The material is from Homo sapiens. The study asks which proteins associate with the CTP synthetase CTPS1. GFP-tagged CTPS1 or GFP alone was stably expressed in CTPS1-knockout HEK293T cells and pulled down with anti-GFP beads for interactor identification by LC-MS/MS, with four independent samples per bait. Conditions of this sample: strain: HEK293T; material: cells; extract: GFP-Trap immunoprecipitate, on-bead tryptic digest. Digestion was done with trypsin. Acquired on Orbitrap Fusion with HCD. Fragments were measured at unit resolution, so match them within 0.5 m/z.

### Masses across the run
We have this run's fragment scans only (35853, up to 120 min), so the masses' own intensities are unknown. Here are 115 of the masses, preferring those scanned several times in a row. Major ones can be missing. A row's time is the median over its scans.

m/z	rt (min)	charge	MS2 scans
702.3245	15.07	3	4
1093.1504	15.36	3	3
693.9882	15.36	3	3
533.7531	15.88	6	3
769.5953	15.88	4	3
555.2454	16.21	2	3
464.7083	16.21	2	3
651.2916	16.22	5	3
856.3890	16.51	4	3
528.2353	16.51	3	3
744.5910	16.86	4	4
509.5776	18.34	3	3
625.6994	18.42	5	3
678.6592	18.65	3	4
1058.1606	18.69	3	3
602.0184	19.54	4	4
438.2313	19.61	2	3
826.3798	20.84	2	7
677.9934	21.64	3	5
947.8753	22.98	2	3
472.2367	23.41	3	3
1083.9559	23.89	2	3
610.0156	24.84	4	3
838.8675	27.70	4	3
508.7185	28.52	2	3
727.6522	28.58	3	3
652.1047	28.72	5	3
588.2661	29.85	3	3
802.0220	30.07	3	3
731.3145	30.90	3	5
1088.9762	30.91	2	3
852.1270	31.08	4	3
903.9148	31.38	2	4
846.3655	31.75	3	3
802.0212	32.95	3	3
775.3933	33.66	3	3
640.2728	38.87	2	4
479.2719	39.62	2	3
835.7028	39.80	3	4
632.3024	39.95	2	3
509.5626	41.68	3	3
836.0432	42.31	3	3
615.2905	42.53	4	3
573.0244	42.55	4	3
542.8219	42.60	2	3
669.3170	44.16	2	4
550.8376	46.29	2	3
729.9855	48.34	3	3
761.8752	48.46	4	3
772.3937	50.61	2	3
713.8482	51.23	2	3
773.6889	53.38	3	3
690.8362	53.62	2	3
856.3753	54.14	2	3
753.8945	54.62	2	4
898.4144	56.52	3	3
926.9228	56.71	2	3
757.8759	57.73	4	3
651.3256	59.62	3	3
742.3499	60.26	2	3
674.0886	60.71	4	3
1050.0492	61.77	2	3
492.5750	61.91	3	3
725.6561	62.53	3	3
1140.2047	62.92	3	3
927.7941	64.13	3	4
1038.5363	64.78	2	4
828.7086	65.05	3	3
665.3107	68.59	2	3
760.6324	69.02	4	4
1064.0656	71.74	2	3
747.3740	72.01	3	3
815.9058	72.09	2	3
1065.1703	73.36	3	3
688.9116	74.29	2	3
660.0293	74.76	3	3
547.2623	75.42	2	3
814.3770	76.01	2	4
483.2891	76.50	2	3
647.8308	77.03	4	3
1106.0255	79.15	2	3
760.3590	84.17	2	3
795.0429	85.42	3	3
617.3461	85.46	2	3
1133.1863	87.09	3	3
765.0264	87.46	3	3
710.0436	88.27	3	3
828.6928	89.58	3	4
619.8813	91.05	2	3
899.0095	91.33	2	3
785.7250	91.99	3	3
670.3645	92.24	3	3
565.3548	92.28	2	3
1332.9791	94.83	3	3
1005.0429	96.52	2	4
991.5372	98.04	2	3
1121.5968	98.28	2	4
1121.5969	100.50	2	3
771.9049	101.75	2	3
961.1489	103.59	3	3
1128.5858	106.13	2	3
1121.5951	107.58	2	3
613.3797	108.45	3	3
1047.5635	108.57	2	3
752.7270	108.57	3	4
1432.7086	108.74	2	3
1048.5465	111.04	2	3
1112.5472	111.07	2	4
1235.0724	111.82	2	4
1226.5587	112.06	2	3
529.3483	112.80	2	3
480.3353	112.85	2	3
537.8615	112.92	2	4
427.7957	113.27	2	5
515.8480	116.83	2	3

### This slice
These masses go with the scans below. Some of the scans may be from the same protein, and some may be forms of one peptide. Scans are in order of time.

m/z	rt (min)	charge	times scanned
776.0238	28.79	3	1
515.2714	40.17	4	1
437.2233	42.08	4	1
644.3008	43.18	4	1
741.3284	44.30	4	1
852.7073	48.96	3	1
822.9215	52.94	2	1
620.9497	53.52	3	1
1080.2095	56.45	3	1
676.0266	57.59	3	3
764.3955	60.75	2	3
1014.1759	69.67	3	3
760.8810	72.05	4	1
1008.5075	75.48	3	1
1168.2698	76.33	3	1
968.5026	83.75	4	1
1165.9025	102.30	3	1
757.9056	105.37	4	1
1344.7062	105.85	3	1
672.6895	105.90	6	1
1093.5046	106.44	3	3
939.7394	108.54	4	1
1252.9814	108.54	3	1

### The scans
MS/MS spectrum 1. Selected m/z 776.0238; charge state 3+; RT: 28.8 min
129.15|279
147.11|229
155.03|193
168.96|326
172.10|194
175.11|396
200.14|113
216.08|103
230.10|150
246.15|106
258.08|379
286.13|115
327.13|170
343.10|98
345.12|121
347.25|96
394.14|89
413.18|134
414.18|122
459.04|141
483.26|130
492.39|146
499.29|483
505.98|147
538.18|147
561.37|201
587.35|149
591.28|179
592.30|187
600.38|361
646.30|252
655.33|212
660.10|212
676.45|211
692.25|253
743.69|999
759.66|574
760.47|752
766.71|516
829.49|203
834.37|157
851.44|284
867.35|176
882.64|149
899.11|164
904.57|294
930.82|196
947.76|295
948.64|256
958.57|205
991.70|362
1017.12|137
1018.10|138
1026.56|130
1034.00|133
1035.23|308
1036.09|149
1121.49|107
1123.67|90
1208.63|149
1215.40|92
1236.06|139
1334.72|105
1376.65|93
Peaks accounted for: 175.11 [y(1)], 499.29 [y(4)], 600.38 [y(5)], 829.49 [y(7)], 958.57 [y(8)], 1121.49 [y(9)], 561.37 [y(9)^2], 1208.63 [y(10)], 904.57 [y(15)^2], 991.70 [y(17)^2], 1035.23 [y(18)^2], 258.08 [b(3)], 345.12 [b(4)], 168.96 [b(2)-H2O], 327.13 [b(4)-H2O], 230.10 [a(3)]
Best candidate: [Acetyl]-SGASSSEQNNNSYETKTPNLR
Estimated probability: 99%

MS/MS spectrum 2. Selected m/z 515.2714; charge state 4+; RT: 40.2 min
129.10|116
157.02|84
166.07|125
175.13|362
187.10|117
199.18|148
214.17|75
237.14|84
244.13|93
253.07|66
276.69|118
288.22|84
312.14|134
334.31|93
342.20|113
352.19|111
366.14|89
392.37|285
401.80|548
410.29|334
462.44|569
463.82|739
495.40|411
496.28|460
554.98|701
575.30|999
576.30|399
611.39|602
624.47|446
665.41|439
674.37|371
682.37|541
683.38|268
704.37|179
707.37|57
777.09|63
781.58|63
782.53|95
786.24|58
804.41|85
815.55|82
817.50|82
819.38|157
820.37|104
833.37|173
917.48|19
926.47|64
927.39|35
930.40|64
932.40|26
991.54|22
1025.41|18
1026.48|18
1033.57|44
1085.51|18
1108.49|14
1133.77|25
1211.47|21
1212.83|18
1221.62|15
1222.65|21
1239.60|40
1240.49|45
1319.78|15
Peaks accounted for: 175.13 [y(1)], 312.14 [y(2)], 496.28 [y(4)], 611.39 [y(5)], 682.37 [y(6)], 819.38 [y(7)], 410.29 [y(7)^2], 932.40 [y(8)], 1033.57 [y(9)], 624.47 [y(11)^2], 462.44 [y(12)^3], 495.40 [y(13)^3], 575.30 [b(5)], 288.22 [b(5)^2], 674.37 [b(6)], 926.47 [b(8)], 463.82 [b(8)^2], 1239.60 [b(11)], 817.50 [b(15)^2], 554.98 [b(10)-H2O^2], 1221.62 [b(11)-H2O], 1222.65 [b(11)-NH3], 129.10 [a(2)], 576.30 [b(5) 13C], 683.38 [y(6) 13C], 820.37 [y(7) 13C], 927.39 [b(8) 13C]
Best candidate: GVRFDVHDVTLHADAIHR
Estimated probability: 99%

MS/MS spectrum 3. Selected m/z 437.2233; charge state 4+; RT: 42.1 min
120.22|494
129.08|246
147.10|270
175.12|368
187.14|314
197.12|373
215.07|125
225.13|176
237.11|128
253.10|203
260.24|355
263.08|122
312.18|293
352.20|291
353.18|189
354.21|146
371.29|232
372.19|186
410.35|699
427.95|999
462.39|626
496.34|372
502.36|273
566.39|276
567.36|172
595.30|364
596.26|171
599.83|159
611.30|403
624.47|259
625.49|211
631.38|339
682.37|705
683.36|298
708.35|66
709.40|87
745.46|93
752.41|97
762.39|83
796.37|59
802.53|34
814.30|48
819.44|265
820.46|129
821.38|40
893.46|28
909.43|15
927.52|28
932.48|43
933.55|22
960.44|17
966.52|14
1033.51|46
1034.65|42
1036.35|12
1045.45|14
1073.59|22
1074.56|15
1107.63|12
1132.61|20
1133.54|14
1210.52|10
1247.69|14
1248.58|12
Relative to scan 2, the neutral mass is about 312.19 Da lighter. Shared peaks include that scan's y(5), y(6), y(7), y(7)^2, y(8), y(9), y(11)^2 and y(12)^3. Moved by the same mass: scan 2's b(5) to 263.08 (b(2) here), b(11) to 927.52 (b(8) here).
Peaks accounted for: 175.12 [y(1)], 312.18 [y(2)], 496.34 [y(4)], 611.30 [y(5)], 682.37 [y(6)], 819.44 [y(7)], 410.35 [y(7)^2], 932.48 [y(8)], 1033.51 [y(9)], 1132.61 [y(10)], 1247.69 [y(11)], 624.47 [y(11)^2], 462.39 [y(12)^3], 263.08 [b(2)], 814.30 [b(7)], 927.52 [b(8)], 802.53 [y(7)-NH3], 796.37 [b(7)-H2O], 120.22 [imm. F], 683.36 [y(6) 13C], 820.46 [y(7) 13C], 933.55 [y(8) 13C], 1133.54 [y(10) 13C], 1248.58 [y(11) 13C]
Best candidate: FDVHDVTLHADAIHR
Estimated probability: 99%

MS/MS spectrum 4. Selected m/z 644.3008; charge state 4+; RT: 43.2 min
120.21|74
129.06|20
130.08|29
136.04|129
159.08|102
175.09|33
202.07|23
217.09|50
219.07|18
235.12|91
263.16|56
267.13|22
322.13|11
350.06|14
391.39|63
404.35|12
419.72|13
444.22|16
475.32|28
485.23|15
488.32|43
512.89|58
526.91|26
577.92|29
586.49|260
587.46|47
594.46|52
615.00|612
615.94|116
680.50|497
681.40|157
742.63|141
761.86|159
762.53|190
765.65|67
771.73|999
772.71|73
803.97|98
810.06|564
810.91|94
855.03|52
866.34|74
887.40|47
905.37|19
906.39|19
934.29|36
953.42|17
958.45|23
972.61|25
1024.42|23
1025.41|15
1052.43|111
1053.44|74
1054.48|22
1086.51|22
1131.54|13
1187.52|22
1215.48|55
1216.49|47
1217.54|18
Peaks accounted for: 175.09 [y(1)], 475.32 [y(4)], 488.32 [y(8)^2], 586.49 [y(10)^2], 615.00 [y(11)^2], 680.50 [y(12)^2], 761.86 [y(13)^2], 855.03 [y(14)^2], 771.73 [y(20)^3], 810.06 [y(21)^3], 263.16 [b(2)], 866.34 [b(8)], 1052.43 [b(9)], 526.91 [b(9)^2], 1215.48 [b(10)], 958.45 [y(8)-NH3], 235.12 [a(2)], 1024.42 [a(9)], 1187.52 [a(10)], 742.63 [y(19)^3 or b(13)-NH3^2], 136.04 [imm. Y], 159.08 [imm. W], 1053.44 [b(9) 13C], 1216.49 [b(10) 13C]
Best candidate: FDSSDRSAWYMGPVSRQEAQTR
Estimated probability: 99%

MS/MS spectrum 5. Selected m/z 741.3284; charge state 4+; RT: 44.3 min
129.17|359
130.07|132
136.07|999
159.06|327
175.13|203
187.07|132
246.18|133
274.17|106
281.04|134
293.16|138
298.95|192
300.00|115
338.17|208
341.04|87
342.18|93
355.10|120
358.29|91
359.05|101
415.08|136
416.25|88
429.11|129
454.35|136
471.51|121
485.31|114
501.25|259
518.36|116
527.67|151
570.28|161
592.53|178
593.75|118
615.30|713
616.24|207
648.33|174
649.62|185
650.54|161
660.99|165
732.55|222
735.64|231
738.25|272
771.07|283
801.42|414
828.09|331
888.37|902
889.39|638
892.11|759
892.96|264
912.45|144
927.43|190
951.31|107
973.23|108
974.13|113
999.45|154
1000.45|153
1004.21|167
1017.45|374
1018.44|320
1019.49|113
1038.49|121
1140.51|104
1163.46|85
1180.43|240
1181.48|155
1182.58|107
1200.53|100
Peaks accounted for: 175.13 [y(1)], 338.17 [y(2)], 501.25 [y(3)], 615.30 [y(4)], 801.42 [y(5)], 888.37 [y(6)], 1017.45 [y(7)], 1180.43 [y(8)], 570.28 [b(4)], 592.53 [b(10)^2], 771.07 [b(13)^2], 828.09 [b(15)^2], 892.11 [b(16)^2], 999.45 [y(7)-H2O], 1163.46 [y(8)-NH3], 738.25 [b(6)-H2O], 471.51 [b(8)^2 or b(12)^3], 649.62 [b(17)^3 or b(11)^2], 136.07 [imm. Y], 159.06 [imm. W], 616.24 [y(4) 13C], 889.39 [y(6) 13C], 1181.48 [y(8) 13C]
Best candidate: YDKYGEKGLEDNQGGQYESWNYYR
Estimated probability: 99%

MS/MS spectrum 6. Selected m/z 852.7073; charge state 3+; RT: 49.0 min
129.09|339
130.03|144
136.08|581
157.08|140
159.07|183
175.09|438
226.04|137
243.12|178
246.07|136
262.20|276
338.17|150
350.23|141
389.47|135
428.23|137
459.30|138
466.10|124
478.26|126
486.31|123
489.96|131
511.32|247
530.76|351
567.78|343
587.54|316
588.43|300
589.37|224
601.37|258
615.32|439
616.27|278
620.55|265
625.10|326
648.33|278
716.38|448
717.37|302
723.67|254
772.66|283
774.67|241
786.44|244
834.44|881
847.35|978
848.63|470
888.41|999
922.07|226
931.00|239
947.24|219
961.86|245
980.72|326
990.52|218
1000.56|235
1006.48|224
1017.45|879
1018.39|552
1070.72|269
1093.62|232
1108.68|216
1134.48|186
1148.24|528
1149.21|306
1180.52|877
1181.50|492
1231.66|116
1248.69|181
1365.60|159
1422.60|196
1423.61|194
Compared with scan 5, the neutral mass is about 406.18 Da lighter. Recurring here: that scan's y(1), y(2), y(4), y(6), y(7) and y(8). Shifted by that mass, divided by the ion's charge: scan 5's b(10)^2 to 389.47 (b(7)^2 here), b(13)^2 to 567.78 (b(10)^2 here), b(15)^2 to 625.10 (b(12)^2 here).
Peaks accounted for: 175.09 [y(1)], 338.17 [y(2)], 615.32 [y(4)], 888.41 [y(6)], 1017.45 [y(7)], 1180.52 [y(8)], 1365.60 [y(10)], 1422.60 [y(11)], 350.23 [b(3)], 478.26 [b(4)], 648.33 [b(6)], 389.47 [b(7)^2], 1006.48 [b(9)], 1134.48 [b(10)], 567.78 [b(10)^2], 1248.69 [b(12)], 625.10 [b(12)^2], 157.08 [y(1)-H2O], 136.08 [imm. Y], 159.07 [imm. W], 1018.39 [y(7) 13C], 1181.50 [y(8) 13C], 1423.61 [y(11) 13C]
Best candidate: YGEKGLEDNQGGQYESWNYYR
Estimated probability: 99%

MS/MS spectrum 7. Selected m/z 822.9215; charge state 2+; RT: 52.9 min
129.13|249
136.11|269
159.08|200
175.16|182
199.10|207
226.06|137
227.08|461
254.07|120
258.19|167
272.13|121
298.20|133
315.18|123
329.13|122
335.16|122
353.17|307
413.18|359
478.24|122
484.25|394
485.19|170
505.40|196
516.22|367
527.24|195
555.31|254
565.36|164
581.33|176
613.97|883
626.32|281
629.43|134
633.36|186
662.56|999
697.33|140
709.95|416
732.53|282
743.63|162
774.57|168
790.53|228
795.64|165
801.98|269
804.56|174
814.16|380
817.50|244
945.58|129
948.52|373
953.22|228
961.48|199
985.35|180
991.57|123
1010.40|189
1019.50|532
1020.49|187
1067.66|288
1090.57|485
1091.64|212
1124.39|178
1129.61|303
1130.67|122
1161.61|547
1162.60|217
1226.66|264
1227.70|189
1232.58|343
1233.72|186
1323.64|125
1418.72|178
Peaks accounted for: 505.40 [y(4)], 633.36 [y(5)], 732.53 [y(6)], 948.52 [y(8)], 1019.50 [y(9)], 1090.57 [y(10)], 1161.61 [y(11)], 581.33 [y(11)^2], 1232.58 [y(12)], 1418.72 [y(13)], 709.95 [y(13)^2], 774.57 [y(14)^2], 227.08 [b(2)], 413.18 [b(3)], 484.25 [b(4)], 555.31 [b(5)], 626.32 [b(6)], 697.33 [b(7)], 129.13 [y(1)-H2O], 199.10 [a(2)], 527.24 [a(5)], 814.16 [precursor-H2O^2], 159.08 [imm. W], 485.19 [b(4) 13C], 1020.49 [y(9) 13C], 1091.64 [y(10) 13C], 1162.60 [y(11) 13C], 1233.72 [y(12) 13C]
Best candidate: PEWAAAASEVKEQTK
Estimated probability: 90%

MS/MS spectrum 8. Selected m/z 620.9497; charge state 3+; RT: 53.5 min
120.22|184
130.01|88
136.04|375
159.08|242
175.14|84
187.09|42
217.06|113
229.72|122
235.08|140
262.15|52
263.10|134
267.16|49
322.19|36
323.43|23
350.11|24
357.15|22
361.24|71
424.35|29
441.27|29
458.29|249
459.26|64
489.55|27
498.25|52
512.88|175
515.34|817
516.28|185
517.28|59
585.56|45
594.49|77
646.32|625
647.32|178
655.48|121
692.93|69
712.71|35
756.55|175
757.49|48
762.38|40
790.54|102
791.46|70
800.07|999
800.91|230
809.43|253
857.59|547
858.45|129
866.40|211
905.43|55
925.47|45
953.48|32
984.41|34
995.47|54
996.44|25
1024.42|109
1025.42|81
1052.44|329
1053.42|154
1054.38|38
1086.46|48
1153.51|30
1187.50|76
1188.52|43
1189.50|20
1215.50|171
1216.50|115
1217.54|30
Against scan 4, this peptide measures about 713.35 Da lighter. Shared peaks include scan 4's b(2), b(8), b(9), b(10) and y(1). Shifted by that mass, divided by the ion's charge: scan 4's y(10)^2 to 229.72 (y(4)^2 here).
Peaks accounted for: 175.14 [y(1)], 262.15 [y(2)], 361.24 [y(3)], 458.29 [y(4)], 229.72 [y(4)^2], 515.34 [y(5)], 646.32 [y(6)], 809.43 [y(7)], 995.47 [y(8)], 1153.51 [y(10)], 655.48 [y(11)^2], 756.55 [y(13)^2], 800.07 [y(14)^2], 857.59 [y(15)^2], 263.10 [b(2)], 350.11 [b(3)], 866.40 [b(8)], 1052.44 [b(9)], 1215.50 [b(10)], 441.27 [y(4)-NH3], 235.08 [a(2)], 322.19 [a(3)], 136.04 [imm. Y], 159.08 [imm. W], 459.26 [y(4) 13C], 516.28 [y(5) 13C], 647.32 [y(6) 13C], 996.44 [y(8) 13C], 1053.42 [b(9) 13C], 1216.50 [b(10) 13C]
Best candidate: FDSSDRSAWYMGPVSR
Estimated probability: 99%

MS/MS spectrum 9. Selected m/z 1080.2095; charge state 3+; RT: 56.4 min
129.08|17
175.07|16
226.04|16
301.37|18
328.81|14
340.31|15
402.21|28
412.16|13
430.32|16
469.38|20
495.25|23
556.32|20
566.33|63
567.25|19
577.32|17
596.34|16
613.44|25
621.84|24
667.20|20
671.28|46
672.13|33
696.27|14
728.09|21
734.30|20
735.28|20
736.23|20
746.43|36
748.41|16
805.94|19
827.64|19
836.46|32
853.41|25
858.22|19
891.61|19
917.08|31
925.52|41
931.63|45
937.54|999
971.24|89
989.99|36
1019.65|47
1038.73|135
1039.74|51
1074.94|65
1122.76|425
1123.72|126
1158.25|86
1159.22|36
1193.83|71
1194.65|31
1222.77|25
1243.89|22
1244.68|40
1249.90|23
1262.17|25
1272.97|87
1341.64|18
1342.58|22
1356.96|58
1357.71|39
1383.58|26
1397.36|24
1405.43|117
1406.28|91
Peaks accounted for: 746.43 [y(7)], 671.28 [y(13)^2], 1122.76 [y(22)^2], 1158.25 [y(23)^2], 1193.83 [y(24)^2], 1272.97 [y(26)^2], 1356.96 [y(28)^2], 937.54 [y(29)^3], 971.24 [y(30)^3], 853.41 [b(10)], 728.09 [b(17)^2], 734.30 [b(9)-H2O], 402.21 [a(5)], 1038.73 [y(20)^2 or b(23)-H2O^2], 1405.43 [y(29)^2 or b(30)^2]
Best candidate: GDGVTPPAGTAAPAPPPLSQDVPGRADTSQPSAR
Estimated probability: 99%

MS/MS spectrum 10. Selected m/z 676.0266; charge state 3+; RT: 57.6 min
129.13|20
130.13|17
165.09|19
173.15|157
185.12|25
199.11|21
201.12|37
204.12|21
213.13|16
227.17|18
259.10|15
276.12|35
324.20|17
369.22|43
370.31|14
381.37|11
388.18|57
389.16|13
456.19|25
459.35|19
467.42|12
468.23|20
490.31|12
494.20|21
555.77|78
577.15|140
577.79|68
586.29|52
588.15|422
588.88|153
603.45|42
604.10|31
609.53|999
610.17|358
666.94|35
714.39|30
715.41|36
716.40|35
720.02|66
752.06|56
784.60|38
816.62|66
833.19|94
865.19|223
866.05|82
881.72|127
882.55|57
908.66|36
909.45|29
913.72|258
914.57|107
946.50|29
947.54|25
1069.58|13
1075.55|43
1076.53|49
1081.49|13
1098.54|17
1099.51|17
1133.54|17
Peaks accounted for: 204.12 [y(2)], 388.18 [y(4)], 666.94 [y(12)^2], 752.06 [y(14)^2], 816.62 [y(15)^2], 865.19 [y(16)^2], 577.15 [y(16)^3], 913.72 [y(17)^2], 609.53 [y(17)^3], 201.12 [b(2)], 714.39 [y(13)-H2O^2], 173.15 [a(2)], 389.16 [y(4) 13C]
Best candidate: SIPPEGLAQSELM[Oxidation]RLPSGK
Estimated probability: 99%

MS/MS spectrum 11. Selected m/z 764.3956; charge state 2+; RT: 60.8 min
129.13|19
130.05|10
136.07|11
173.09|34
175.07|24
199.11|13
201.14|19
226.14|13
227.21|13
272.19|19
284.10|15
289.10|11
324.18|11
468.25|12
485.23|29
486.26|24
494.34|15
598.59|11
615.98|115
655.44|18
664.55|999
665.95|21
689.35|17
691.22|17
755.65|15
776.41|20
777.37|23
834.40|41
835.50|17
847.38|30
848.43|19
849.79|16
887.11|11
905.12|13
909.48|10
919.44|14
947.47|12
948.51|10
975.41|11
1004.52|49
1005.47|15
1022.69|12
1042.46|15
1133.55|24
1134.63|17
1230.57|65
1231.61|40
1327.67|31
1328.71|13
Peaks accounted for: 175.07 [y(1)], 834.40 [y(7)], 1004.52 [y(9)], 1133.55 [y(10)], 1230.57 [y(11)], 615.98 [y(11)^2], 1327.67 [y(12)], 664.55 [y(12)^2], 173.09 [a(2)], 835.50 [y(7) 13C], 1005.47 [y(9) 13C], 1134.63 [y(10) 13C], 1231.61 [y(11) 13C], 1328.71 [y(12) 13C]
Best candidate: SIPPEGLAQSELMR
Estimated probability: 99%

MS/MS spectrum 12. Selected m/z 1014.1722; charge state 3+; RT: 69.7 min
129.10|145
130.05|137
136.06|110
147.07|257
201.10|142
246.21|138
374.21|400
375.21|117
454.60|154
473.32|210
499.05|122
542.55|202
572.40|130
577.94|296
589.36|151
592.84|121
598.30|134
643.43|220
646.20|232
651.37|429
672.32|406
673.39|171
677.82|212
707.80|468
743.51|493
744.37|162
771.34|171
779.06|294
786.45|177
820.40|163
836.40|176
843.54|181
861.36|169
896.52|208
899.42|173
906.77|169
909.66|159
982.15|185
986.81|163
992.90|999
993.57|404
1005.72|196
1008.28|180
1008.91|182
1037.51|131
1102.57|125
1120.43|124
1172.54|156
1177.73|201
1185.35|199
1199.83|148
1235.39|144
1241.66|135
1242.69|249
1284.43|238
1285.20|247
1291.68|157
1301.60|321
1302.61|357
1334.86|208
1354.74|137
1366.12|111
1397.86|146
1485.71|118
Peaks accounted for: 147.07 [y(1)], 246.21 [y(2)], 374.21 [y(4)], 473.32 [y(5)], 572.40 [y(6)], 643.43 [y(7)], 1037.51 [y(10)], 592.84 [y(11)^2], 1241.66 [y(12)], 1354.74 [y(13)], 677.82 [y(13)^2], 136.06 [b(2)^2], 672.32 [b(6)], 786.45 [b(8)], 899.42 [b(9)], 1172.54 [b(12)], 1301.60 [b(13)], 651.37 [b(13)^2], 707.80 [b(14)^2], 1485.71 [b(15)], 743.51 [b(15)^2], 779.06 [b(16)^2], 843.54 [b(17)^2], 1397.86 [b(28)^2], 992.90 [b(20)-H2O^2], 129.10 [a(1) or y(1)-H2O], 771.34 [y(8) or y(23)^3], 375.21 [y(4) 13C], 673.39 [b(6) 13C]
Best candidate: RLEASDGGLDSAELAAELGM[Oxidation]EHQAVVGAVK at M+1
Estimated probability: 90%

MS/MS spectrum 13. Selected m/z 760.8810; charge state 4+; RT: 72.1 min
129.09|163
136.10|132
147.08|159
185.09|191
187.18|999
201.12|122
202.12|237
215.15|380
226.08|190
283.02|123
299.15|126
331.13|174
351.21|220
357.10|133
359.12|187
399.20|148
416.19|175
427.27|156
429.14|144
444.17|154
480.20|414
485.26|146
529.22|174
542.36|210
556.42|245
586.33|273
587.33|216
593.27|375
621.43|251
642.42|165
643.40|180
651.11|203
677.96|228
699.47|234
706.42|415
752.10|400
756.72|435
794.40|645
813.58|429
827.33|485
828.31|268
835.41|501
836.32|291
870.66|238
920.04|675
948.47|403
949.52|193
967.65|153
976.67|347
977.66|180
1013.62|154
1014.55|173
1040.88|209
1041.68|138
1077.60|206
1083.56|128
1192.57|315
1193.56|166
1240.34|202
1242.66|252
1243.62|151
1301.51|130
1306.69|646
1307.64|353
Peaks accounted for: 147.08 [y(1)], 643.40 [y(7)], 621.43 [y(12)^2], 677.96 [y(13)^2], 813.58 [y(16)^2], 1013.62 [y(20)^2], 752.10 [y(22)^3], 399.20 [b(3)], 1014.55 [b(10)], 1301.51 [b(13)], 299.15 [y(3)-H2O], 1083.56 [b(11)-H2O], 129.09 [a(1) or y(1)-H2O]
Best candidate: RLEASDGGLDSAELAAELGM[Oxidation]EHQAVVGAVK at M+1
Estimated probability: 85%
Other possibilities: none of these (confidence 15%)

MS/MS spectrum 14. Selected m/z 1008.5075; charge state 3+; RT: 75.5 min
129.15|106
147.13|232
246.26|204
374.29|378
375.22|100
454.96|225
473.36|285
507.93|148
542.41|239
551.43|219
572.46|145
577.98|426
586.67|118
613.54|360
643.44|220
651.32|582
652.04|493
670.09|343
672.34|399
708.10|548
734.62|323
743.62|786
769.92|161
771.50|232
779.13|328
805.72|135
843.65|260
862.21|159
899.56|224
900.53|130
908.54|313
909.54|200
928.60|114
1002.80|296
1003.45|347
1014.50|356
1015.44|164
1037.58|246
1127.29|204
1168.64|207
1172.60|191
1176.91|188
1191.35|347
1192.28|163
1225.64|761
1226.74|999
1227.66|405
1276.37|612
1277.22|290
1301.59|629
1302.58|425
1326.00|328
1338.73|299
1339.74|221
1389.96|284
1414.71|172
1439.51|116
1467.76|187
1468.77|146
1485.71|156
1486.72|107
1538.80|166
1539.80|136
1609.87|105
Peaks accounted for: 147.13 [y(1)], 246.26 [y(2)], 374.29 [y(4)], 473.36 [y(5)], 572.46 [y(6)], 643.44 [y(7)], 771.50 [y(8)], 908.54 [y(9)], 454.96 [y(9)^2], 1037.58 [y(10)], 1168.64 [y(11)], 1225.64 [y(12)], 613.54 [y(12)^2], 1338.73 [y(13)], 670.09 [y(13)^2], 1467.76 [y(14)], 1538.80 [y(15)], 1609.87 [y(16)], 805.72 [y(16)^2], 862.21 [y(17)^2], 1176.91 [y(24)^2], 672.34 [b(6)], 899.56 [b(9)], 1014.50 [b(10)], 551.43 [b(11)^2], 1172.60 [b(12)], 586.67 [b(12)^2], 1301.59 [b(13)], 651.32 [b(13)^2], 1414.71 [b(14)], 708.10 [b(14)^2], 1485.71 [b(15)], 743.62 [b(15)^2], 779.13 [b(16)^2], 843.65 [b(17)^2], 928.60 [b(19)^2], 1127.29 [b(22)^2], 1191.35 [b(23)^2], 1226.74 [b(24)^2], 1276.37 [b(25)^2], 1326.00 [b(26)^2], 1389.96 [b(28)^2], 1439.51 [b(29)^2], 129.15 [a(1) or y(1)-H2O], 734.62 [y(14)^2 or b(15)-H2O^2], 769.92 [y(15)^2 or b(16)-H2O^2], 1002.80 [precursor-H2O^3], 375.22 [y(4) 13C], 900.53 [b(9) 13C], 909.54 [y(9) 13C], 1015.44 [b(10) 13C], 1302.58 [b(13) 13C], 1339.74 [y(13) 13C], 1468.77 [y(14) 13C], 1486.72 [b(15) 13C], 1539.80 [y(15) 13C]
Best candidate: RLEASDGGLDSAELAAELGMEHQAVVGAVK
Estimated probability: 99%

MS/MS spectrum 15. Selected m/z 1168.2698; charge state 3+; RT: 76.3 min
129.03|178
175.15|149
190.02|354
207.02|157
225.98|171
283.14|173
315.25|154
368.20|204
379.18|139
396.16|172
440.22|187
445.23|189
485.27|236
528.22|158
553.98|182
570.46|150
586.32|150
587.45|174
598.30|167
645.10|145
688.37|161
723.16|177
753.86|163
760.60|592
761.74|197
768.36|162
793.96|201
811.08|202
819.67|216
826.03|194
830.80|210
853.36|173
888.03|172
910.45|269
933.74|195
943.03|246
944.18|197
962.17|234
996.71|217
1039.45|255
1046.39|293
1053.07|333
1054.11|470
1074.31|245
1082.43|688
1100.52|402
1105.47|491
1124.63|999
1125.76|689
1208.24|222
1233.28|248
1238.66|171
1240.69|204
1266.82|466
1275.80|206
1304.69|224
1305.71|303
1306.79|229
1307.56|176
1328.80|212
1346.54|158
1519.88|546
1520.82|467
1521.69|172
Peaks accounted for: 175.15 [y(1)], 440.22 [y(4)], 598.30 [y(6)], 1124.63 [y(11)], 1519.88 [y(15)], 760.60 [y(15)^2], 910.45 [y(18)^2], 1039.45 [b(10)], 1304.69 [b(13)], 793.96 [b(16)^2], 853.36 [y(17)^2 or a(8)], 1125.76 [y(11) 13C], 1520.82 [y(15) 13C]
Best candidate: VSGEEELHTGPPAPQGPLSVPQGLPTQSLASPPAR at M+1
Estimated probability: 65%
Other possibilities: VSGEEELHTGPPAPQGPLSVPQGLPTQ[Deamidated]SLASPPAR (confidence 10%); VSGEEELHTGPPAPQ[Deamidated]GPLSVPQGLPTQSLASPPAR (confidence 5%); none of these (confidence 20%)

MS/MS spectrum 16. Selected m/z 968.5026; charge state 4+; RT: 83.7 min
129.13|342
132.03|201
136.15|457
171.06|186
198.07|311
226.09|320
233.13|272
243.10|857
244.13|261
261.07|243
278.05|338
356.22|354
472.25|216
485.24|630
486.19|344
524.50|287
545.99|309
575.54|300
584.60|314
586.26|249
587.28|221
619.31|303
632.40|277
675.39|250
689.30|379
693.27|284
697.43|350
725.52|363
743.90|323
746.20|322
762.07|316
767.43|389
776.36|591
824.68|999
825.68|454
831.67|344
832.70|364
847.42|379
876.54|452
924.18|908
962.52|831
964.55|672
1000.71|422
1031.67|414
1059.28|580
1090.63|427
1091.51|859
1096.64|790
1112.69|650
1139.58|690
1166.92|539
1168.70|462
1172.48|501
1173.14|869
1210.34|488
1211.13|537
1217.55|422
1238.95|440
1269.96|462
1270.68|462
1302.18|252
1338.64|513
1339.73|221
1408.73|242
Peaks accounted for: 675.39 [y(5)], 776.36 [y(6)], 962.52 [y(8)], 1090.63 [y(9)], 1338.64 [y(11)], 1031.67 [y(18)^2], 243.10 [b(2)], 356.22 [b(3)], 767.43 [b(13)^2], 1112.69 [b(19)^2], 1217.55 [b(21)^2], 129.13 [y(1)-H2O], 693.27 [b(18)-H2O^3], 1339.73 [y(11) 13C]
Best candidate: NQITQLESLKQLHEFAITEPLVTFQGETENREK
Estimated probability: 99%

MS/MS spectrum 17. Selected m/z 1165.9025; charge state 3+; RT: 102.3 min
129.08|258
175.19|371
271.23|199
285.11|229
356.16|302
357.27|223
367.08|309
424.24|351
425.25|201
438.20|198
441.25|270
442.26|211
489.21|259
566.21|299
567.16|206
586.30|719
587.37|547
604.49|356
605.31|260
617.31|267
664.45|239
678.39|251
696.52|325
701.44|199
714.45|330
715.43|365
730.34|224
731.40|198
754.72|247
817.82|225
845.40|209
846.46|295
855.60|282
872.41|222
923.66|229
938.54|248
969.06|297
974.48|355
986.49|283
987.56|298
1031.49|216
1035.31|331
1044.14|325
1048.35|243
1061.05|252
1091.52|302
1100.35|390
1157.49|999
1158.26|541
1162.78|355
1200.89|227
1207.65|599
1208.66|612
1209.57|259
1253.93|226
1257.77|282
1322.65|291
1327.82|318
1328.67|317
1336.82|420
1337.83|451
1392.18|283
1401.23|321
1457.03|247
Peaks accounted for: 175.19 [y(1)], 489.21 [y(4)], 617.31 [y(5)], 730.34 [y(6)], 845.40 [y(7)], 974.48 [y(8)], 1208.66 [y(10)], 1322.65 [y(11)], 1100.35 [y(18)^2], 1257.77 [y(21)^2], 1336.82 [y(23)^2], 129.08 [b(2)], 356.16 [b(5)], 696.52 [b(8)], 678.39 [b(8)-H2O], 271.23 [a(4)], 1209.57 [y(10) 13C]
Best candidate: AGGLGLNLQSADTVIIFDSDWNPHQ[Deamidated]DLQAQDR
Estimated probability: 70%
Other possibilities: AGGLGLNLQSADTVIIFDSDWN[Deamidated]PHQDLQAQDR (confidence 15%); AGGLGLNLQSADTVIIFDSDWNPHQDLQ[Deamidated]AQDR (confidence 10%)

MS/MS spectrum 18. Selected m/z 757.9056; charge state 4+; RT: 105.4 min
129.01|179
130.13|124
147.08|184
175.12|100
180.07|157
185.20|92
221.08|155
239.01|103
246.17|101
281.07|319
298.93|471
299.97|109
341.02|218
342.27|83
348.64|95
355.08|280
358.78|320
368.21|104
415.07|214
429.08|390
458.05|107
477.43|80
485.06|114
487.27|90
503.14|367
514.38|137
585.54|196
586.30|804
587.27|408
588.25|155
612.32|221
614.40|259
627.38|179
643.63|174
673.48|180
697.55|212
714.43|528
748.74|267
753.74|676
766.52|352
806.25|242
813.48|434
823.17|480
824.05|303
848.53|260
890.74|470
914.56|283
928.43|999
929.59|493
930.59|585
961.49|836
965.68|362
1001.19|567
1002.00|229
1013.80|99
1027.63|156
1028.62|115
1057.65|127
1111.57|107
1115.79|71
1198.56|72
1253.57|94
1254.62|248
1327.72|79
Peaks accounted for: 147.08 [y(1)], 246.17 [y(2)], 180.07 [y(3)^2], 487.27 [y(4)], 914.56 [y(8)], 458.05 [y(8)^2], 1027.63 [y(9)], 514.38 [y(9)^2], 806.25 [y(23)^3], 368.21 [b(3)], 612.32 [b(5)], 766.52 [b(14)^2], 823.17 [b(15)^2], 965.68 [b(18)^2], 1001.19 [b(19)^2], 1057.65 [b(20)^2], 890.74 [b(25)^3], 961.49 [b(27)^3], 129.01 [y(1)-H2O], 342.27 [y(3)-NH3], 585.54 [y(11)^2 or y(17)^3], 928.43 [y(18)^2 or b(26)^3], 1028.62 [y(9) 13C]
Best candidate: NRPEDYQGGRTGEAIVDAALSALRQLVK at M+1
Estimated probability: 99%

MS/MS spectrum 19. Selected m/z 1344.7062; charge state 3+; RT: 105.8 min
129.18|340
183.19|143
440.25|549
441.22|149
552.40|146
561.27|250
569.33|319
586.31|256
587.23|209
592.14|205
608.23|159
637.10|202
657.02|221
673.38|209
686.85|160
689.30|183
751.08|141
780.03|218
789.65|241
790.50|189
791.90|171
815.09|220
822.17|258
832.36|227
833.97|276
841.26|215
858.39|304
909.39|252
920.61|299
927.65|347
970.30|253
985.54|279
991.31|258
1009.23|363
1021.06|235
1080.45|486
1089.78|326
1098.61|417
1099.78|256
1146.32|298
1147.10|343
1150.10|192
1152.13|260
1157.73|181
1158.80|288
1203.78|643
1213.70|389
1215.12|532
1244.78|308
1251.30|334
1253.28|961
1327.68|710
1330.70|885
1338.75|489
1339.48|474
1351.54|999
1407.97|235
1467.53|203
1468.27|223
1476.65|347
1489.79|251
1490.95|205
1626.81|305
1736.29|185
Peaks accounted for: 440.25 [y(4)], 569.33 [y(5)], 1098.61 [y(10)], 1213.70 [y(11)], 1489.79 [y(13)], 1626.81 [y(14)], 1089.78 [y(18)^2], 1351.54 [y(23)^2], 1407.97 [y(24)^2], 1476.65 [y(25)^2], 1736.29 [y(29)^2], 1157.73 [y(29)^3], 1215.12 [y(31)^3], 561.27 [b(5)], 689.30 [b(6)], 1080.45 [b(9)], 1330.70 [b(11)], 927.65 [b(16)^2], 1467.53 [b(24)^2 or y(25)-H2O^2], 1338.75 [precursor-H2O^3], 441.22 [y(4) 13C], 1099.78 [y(10) 13C], 1490.95 [y(13) 13C]
Best candidate: FKIGDQEFDHLPALLEFYKIHYLDTTTLIEPAPR at M+1
Estimated probability: 90%

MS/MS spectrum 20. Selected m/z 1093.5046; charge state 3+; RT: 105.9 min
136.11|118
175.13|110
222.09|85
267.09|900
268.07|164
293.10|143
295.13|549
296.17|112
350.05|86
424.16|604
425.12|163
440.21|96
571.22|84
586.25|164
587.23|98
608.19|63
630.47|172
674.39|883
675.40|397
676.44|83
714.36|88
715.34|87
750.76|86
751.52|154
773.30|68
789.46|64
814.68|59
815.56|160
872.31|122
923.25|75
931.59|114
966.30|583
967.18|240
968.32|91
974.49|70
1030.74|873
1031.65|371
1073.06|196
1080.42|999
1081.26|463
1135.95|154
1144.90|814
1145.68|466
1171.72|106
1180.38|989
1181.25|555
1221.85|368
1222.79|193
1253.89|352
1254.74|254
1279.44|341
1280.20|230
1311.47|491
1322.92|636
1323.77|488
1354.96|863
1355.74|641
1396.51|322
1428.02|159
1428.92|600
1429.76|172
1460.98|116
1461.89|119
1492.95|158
Peaks accounted for: none made
Best candidate: unknown

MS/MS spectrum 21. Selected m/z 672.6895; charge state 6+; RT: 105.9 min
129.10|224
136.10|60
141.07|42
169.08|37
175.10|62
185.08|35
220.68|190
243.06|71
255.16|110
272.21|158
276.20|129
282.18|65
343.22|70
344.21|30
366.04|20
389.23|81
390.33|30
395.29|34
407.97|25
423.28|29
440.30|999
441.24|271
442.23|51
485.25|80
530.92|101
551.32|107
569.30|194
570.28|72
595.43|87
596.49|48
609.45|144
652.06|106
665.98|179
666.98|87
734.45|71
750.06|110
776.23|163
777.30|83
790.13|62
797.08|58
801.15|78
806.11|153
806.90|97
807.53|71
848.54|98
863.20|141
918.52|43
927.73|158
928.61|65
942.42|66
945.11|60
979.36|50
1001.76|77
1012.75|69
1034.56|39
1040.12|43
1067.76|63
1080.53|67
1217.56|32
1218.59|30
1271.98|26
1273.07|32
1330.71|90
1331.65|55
Peaks accounted for: 175.10 [y(1)], 272.21 [y(2)], 343.22 [y(3)], 440.30 [y(4)], 220.68 [y(4)^2], 569.30 [y(5)], 276.20 [b(2)], 389.23 [b(3)], 1080.53 [b(9)], 1217.56 [b(10)], 609.45 [b(10)^2], 1330.71 [b(11)], 665.98 [b(11)^2], 750.06 [b(13)^2], 927.73 [b(16)^2], 848.54 [b(21)^3], 255.16 [y(2)-NH3], 423.28 [y(4)-NH3], 551.32 [y(5)-H2O], 136.10 [imm. Y], 390.33 [b(3) 13C], 441.24 [y(4) 13C], 570.28 [y(5) 13C], 1218.59 [b(10) 13C], 1331.65 [b(11) 13C]
Best candidate: FKIGDQEFDHLPALLEFYKIHYLDTTTLIEPAPR
Estimated probability: 90%

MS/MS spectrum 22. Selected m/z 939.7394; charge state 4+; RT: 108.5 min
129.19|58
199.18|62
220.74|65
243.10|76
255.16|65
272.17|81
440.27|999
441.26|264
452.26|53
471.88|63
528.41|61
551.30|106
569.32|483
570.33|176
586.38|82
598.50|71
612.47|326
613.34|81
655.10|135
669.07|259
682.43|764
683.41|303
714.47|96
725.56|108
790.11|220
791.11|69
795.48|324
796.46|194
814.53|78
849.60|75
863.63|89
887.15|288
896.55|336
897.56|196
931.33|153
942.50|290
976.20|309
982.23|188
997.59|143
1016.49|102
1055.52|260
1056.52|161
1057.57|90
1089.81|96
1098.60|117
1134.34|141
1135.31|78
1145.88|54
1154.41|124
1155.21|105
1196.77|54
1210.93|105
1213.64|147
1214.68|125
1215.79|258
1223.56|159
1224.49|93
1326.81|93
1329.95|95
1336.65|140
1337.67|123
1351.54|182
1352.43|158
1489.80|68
Relative to scan 21, the neutral mass is about 275.16 Da lighter. Recurring here: that scan's y(2), y(4), y(4)^2 and y(5). Shifted by that mass, divided by the ion's charge: that scan's b(10) to 942.50 (b(8) here), b(10)^2 to 471.88 (b(8)^2 here), b(11) to 1055.52 (b(9) here), b(11)^2 to 528.41 (b(9)^2 here), b(13)^2 to 612.47 (b(11)^2 here).
Peaks accounted for: 272.17 [y(2)], 440.27 [y(4)], 220.74 [y(4)^2], 569.32 [y(5)], 682.43 [y(6)], 795.48 [y(7)], 896.55 [y(8)], 997.59 [y(9)], 1098.60 [y(10)], 1213.64 [y(11)], 1326.81 [y(12)], 1489.80 [y(13)], 1016.49 [y(17)^2], 1089.81 [y(18)^2], 1154.41 [y(19)^2], 1210.93 [y(20)^2], 1351.54 [y(23)^2], 942.50 [b(8)], 471.88 [b(8)^2], 1055.52 [b(9)], 528.41 [b(9)^2], 1223.56 [b(11)], 612.47 [b(11)^2], 1336.65 [b(12)], 669.07 [b(12)^2], 725.56 [b(13)^2], 790.11 [b(14)^2], 863.63 [b(15)^2], 1134.34 [b(19)^2], 1215.79 [b(20)^2], 1329.95 [b(22)^2], 887.15 [b(22)^3], 255.16 [y(2)-NH3], 551.30 [y(5)-H2O], 1196.77 [y(11)-NH3], 441.26 [y(4) 13C], 570.33 [y(5) 13C], 683.41 [y(6) 13C], 796.46 [y(7) 13C], 897.56 [y(8) 13C], 1056.52 [b(9) 13C], 1214.68 [y(11) 13C], 1224.49 [b(11) 13C], 1337.67 [b(12) 13C]
Best candidate: IGDQEFDHLPALLEFYKIHYLDTTTLIEPAPR
Estimated probability: 99%

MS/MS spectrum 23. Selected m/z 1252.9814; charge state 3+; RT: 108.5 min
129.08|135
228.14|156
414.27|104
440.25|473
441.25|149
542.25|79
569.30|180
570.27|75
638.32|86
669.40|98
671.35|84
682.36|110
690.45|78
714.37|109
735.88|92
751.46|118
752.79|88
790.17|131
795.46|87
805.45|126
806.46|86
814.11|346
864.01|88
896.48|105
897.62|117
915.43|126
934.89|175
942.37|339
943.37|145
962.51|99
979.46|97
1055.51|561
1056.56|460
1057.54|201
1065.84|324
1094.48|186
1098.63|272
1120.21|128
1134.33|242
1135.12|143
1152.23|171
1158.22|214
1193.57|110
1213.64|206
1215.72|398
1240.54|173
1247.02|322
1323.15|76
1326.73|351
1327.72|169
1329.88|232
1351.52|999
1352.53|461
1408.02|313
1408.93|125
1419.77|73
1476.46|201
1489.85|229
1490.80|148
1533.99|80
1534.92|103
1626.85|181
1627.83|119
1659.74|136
Peaks accounted for: 440.25 [y(4)], 569.30 [y(5)], 682.36 [y(6)], 795.46 [y(7)], 896.48 [y(8)], 1098.63 [y(10)], 1213.64 [y(11)], 1326.73 [y(12)], 1489.85 [y(13)], 1626.85 [y(14)], 814.11 [y(14)^2], 934.89 [y(16)^2], 1351.52 [y(23)^2], 1408.02 [y(24)^2], 1476.46 [y(25)^2], 1533.99 [y(26)^2], 414.27 [b(4)], 690.45 [b(6)], 942.37 [b(8)], 1055.51 [b(9)], 790.17 [b(14)^2], 1065.84 [b(18)^2], 1134.33 [b(19)^2], 1215.72 [b(20)^2], 1329.88 [b(22)^2], 979.46 [y(9)-H2O], 1247.02 [precursor-H2O^3], 441.25 [y(4) 13C], 570.27 [y(5) 13C], 943.37 [b(8) 13C], 1056.56 [b(9) 13C], 1327.72 [y(12) 13C], 1490.80 [y(13) 13C], 1627.83 [y(14) 13C]
Best candidate: IGDQEFDHLPALLEFYKIHYLDTTTLIEPAPR at M+1
Estimated probability: 99%

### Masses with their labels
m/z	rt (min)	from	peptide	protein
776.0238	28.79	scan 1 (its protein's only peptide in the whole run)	[Acetyl]-SGASSSEQNNNSYETKTPNLR	PFKFB2 (rests on one peptide)
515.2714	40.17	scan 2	GVRFDVHDVTLHADAIHR	EEF2
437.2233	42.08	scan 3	FDVHDVTLHADAIHR	EEF2
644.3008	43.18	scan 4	FDSSDRSAWYMGPVSRQEAQTR	CRKL
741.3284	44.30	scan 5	YDKYGEKGLEDNQGGQYESWNYYR	DNAJC10
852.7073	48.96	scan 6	YGEKGLEDNQGGQYESWNYYR	DNAJC10
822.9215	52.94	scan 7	PEWAAAASEVKEQTK	PDIA6
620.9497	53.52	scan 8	FDSSDRSAWYMGPVSR	CRKL
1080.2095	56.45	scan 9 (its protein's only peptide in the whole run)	GDGVTPPAGTAAPAPPPLSQDVPGRADTSQPSAR	EHMT2 (rests on one peptide)
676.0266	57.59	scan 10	SIPPEGLAQSELM[Oxidation]RLPSGK	FARSA
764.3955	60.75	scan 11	SIPPEGLAQSELMR	FARSA
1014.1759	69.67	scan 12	RLEASDGGLDSAELAAELGM[Oxidation]EHQAVVGAVK at M+1	FARSA
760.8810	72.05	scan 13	RLEASDGGLDSAELAAELGM[Oxidation]EHQAVVGAVK at M+1	FARSA
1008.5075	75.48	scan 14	RLEASDGGLDSAELAAELGMEHQAVVGAVK	FARSA
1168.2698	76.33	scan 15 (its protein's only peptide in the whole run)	VSGEEELHTGPPAPQGPLSVPQGLPTQSLASPPAR at M+1 (uncertain)	PPP6R1, if the peptide is right (rests on one peptide)
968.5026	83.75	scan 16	NQITQLESLKQLHEFAITEPLVTFQGETENREK	CEP55
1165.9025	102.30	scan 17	AGGLGLNLQSADTVIIFDSDWNPHQ[Deamidated]DLQAQDR (site uncertain)	SMARCA4
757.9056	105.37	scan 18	NRPEDYQGGRTGEAIVDAALSALRQLVK at M+1	PDIA6
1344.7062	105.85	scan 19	FKIGDQEFDHLPALLEFYKIHYLDTTTLIEPAPR at M+1	CRKL
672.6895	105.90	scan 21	FKIGDQEFDHLPALLEFYKIHYLDTTTLIEPAPR	CRKL
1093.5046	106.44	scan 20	unknown	-
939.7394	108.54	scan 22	IGDQEFDHLPALLEFYKIHYLDTTTLIEPAPR	CRKL
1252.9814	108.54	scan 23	IGDQEFDHLPALLEFYKIHYLDTTTLIEPAPR at M+1	CRKL

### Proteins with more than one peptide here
- Scans 2 and 3: 2 peptides of Elongation factor 2 (EEF2, P13639). These scans cover residues 699-716 of its 858 residues.
- Scans 4, 8, 19, 21, 22 and 23: 4 peptides of Crk-like protein (CRKL, P46109). These scans cover residues 6-27 and 71-104 of its 303 residues.
- Scans 5 and 6: 2 peptides of DnaJ homolog subfamily C member 10 (DNAJC10, Q8IXB1). These scans cover residues 96-119 of its 793 residues.
- Scans 7 and 18: 2 peptides of Protein disulfide-isomerase A6 (PDIA6, Q15084). These scans cover residues 109-136 and 198-212 of its 440 residues.
- Scans 10, 11, 12, 13 and 14: 3 peptides of Phenylalanine--tRNA ligase alpha subunit (FARSA, Q9Y285). These scans cover residues 13-42 and 83-101 of its 508 residues.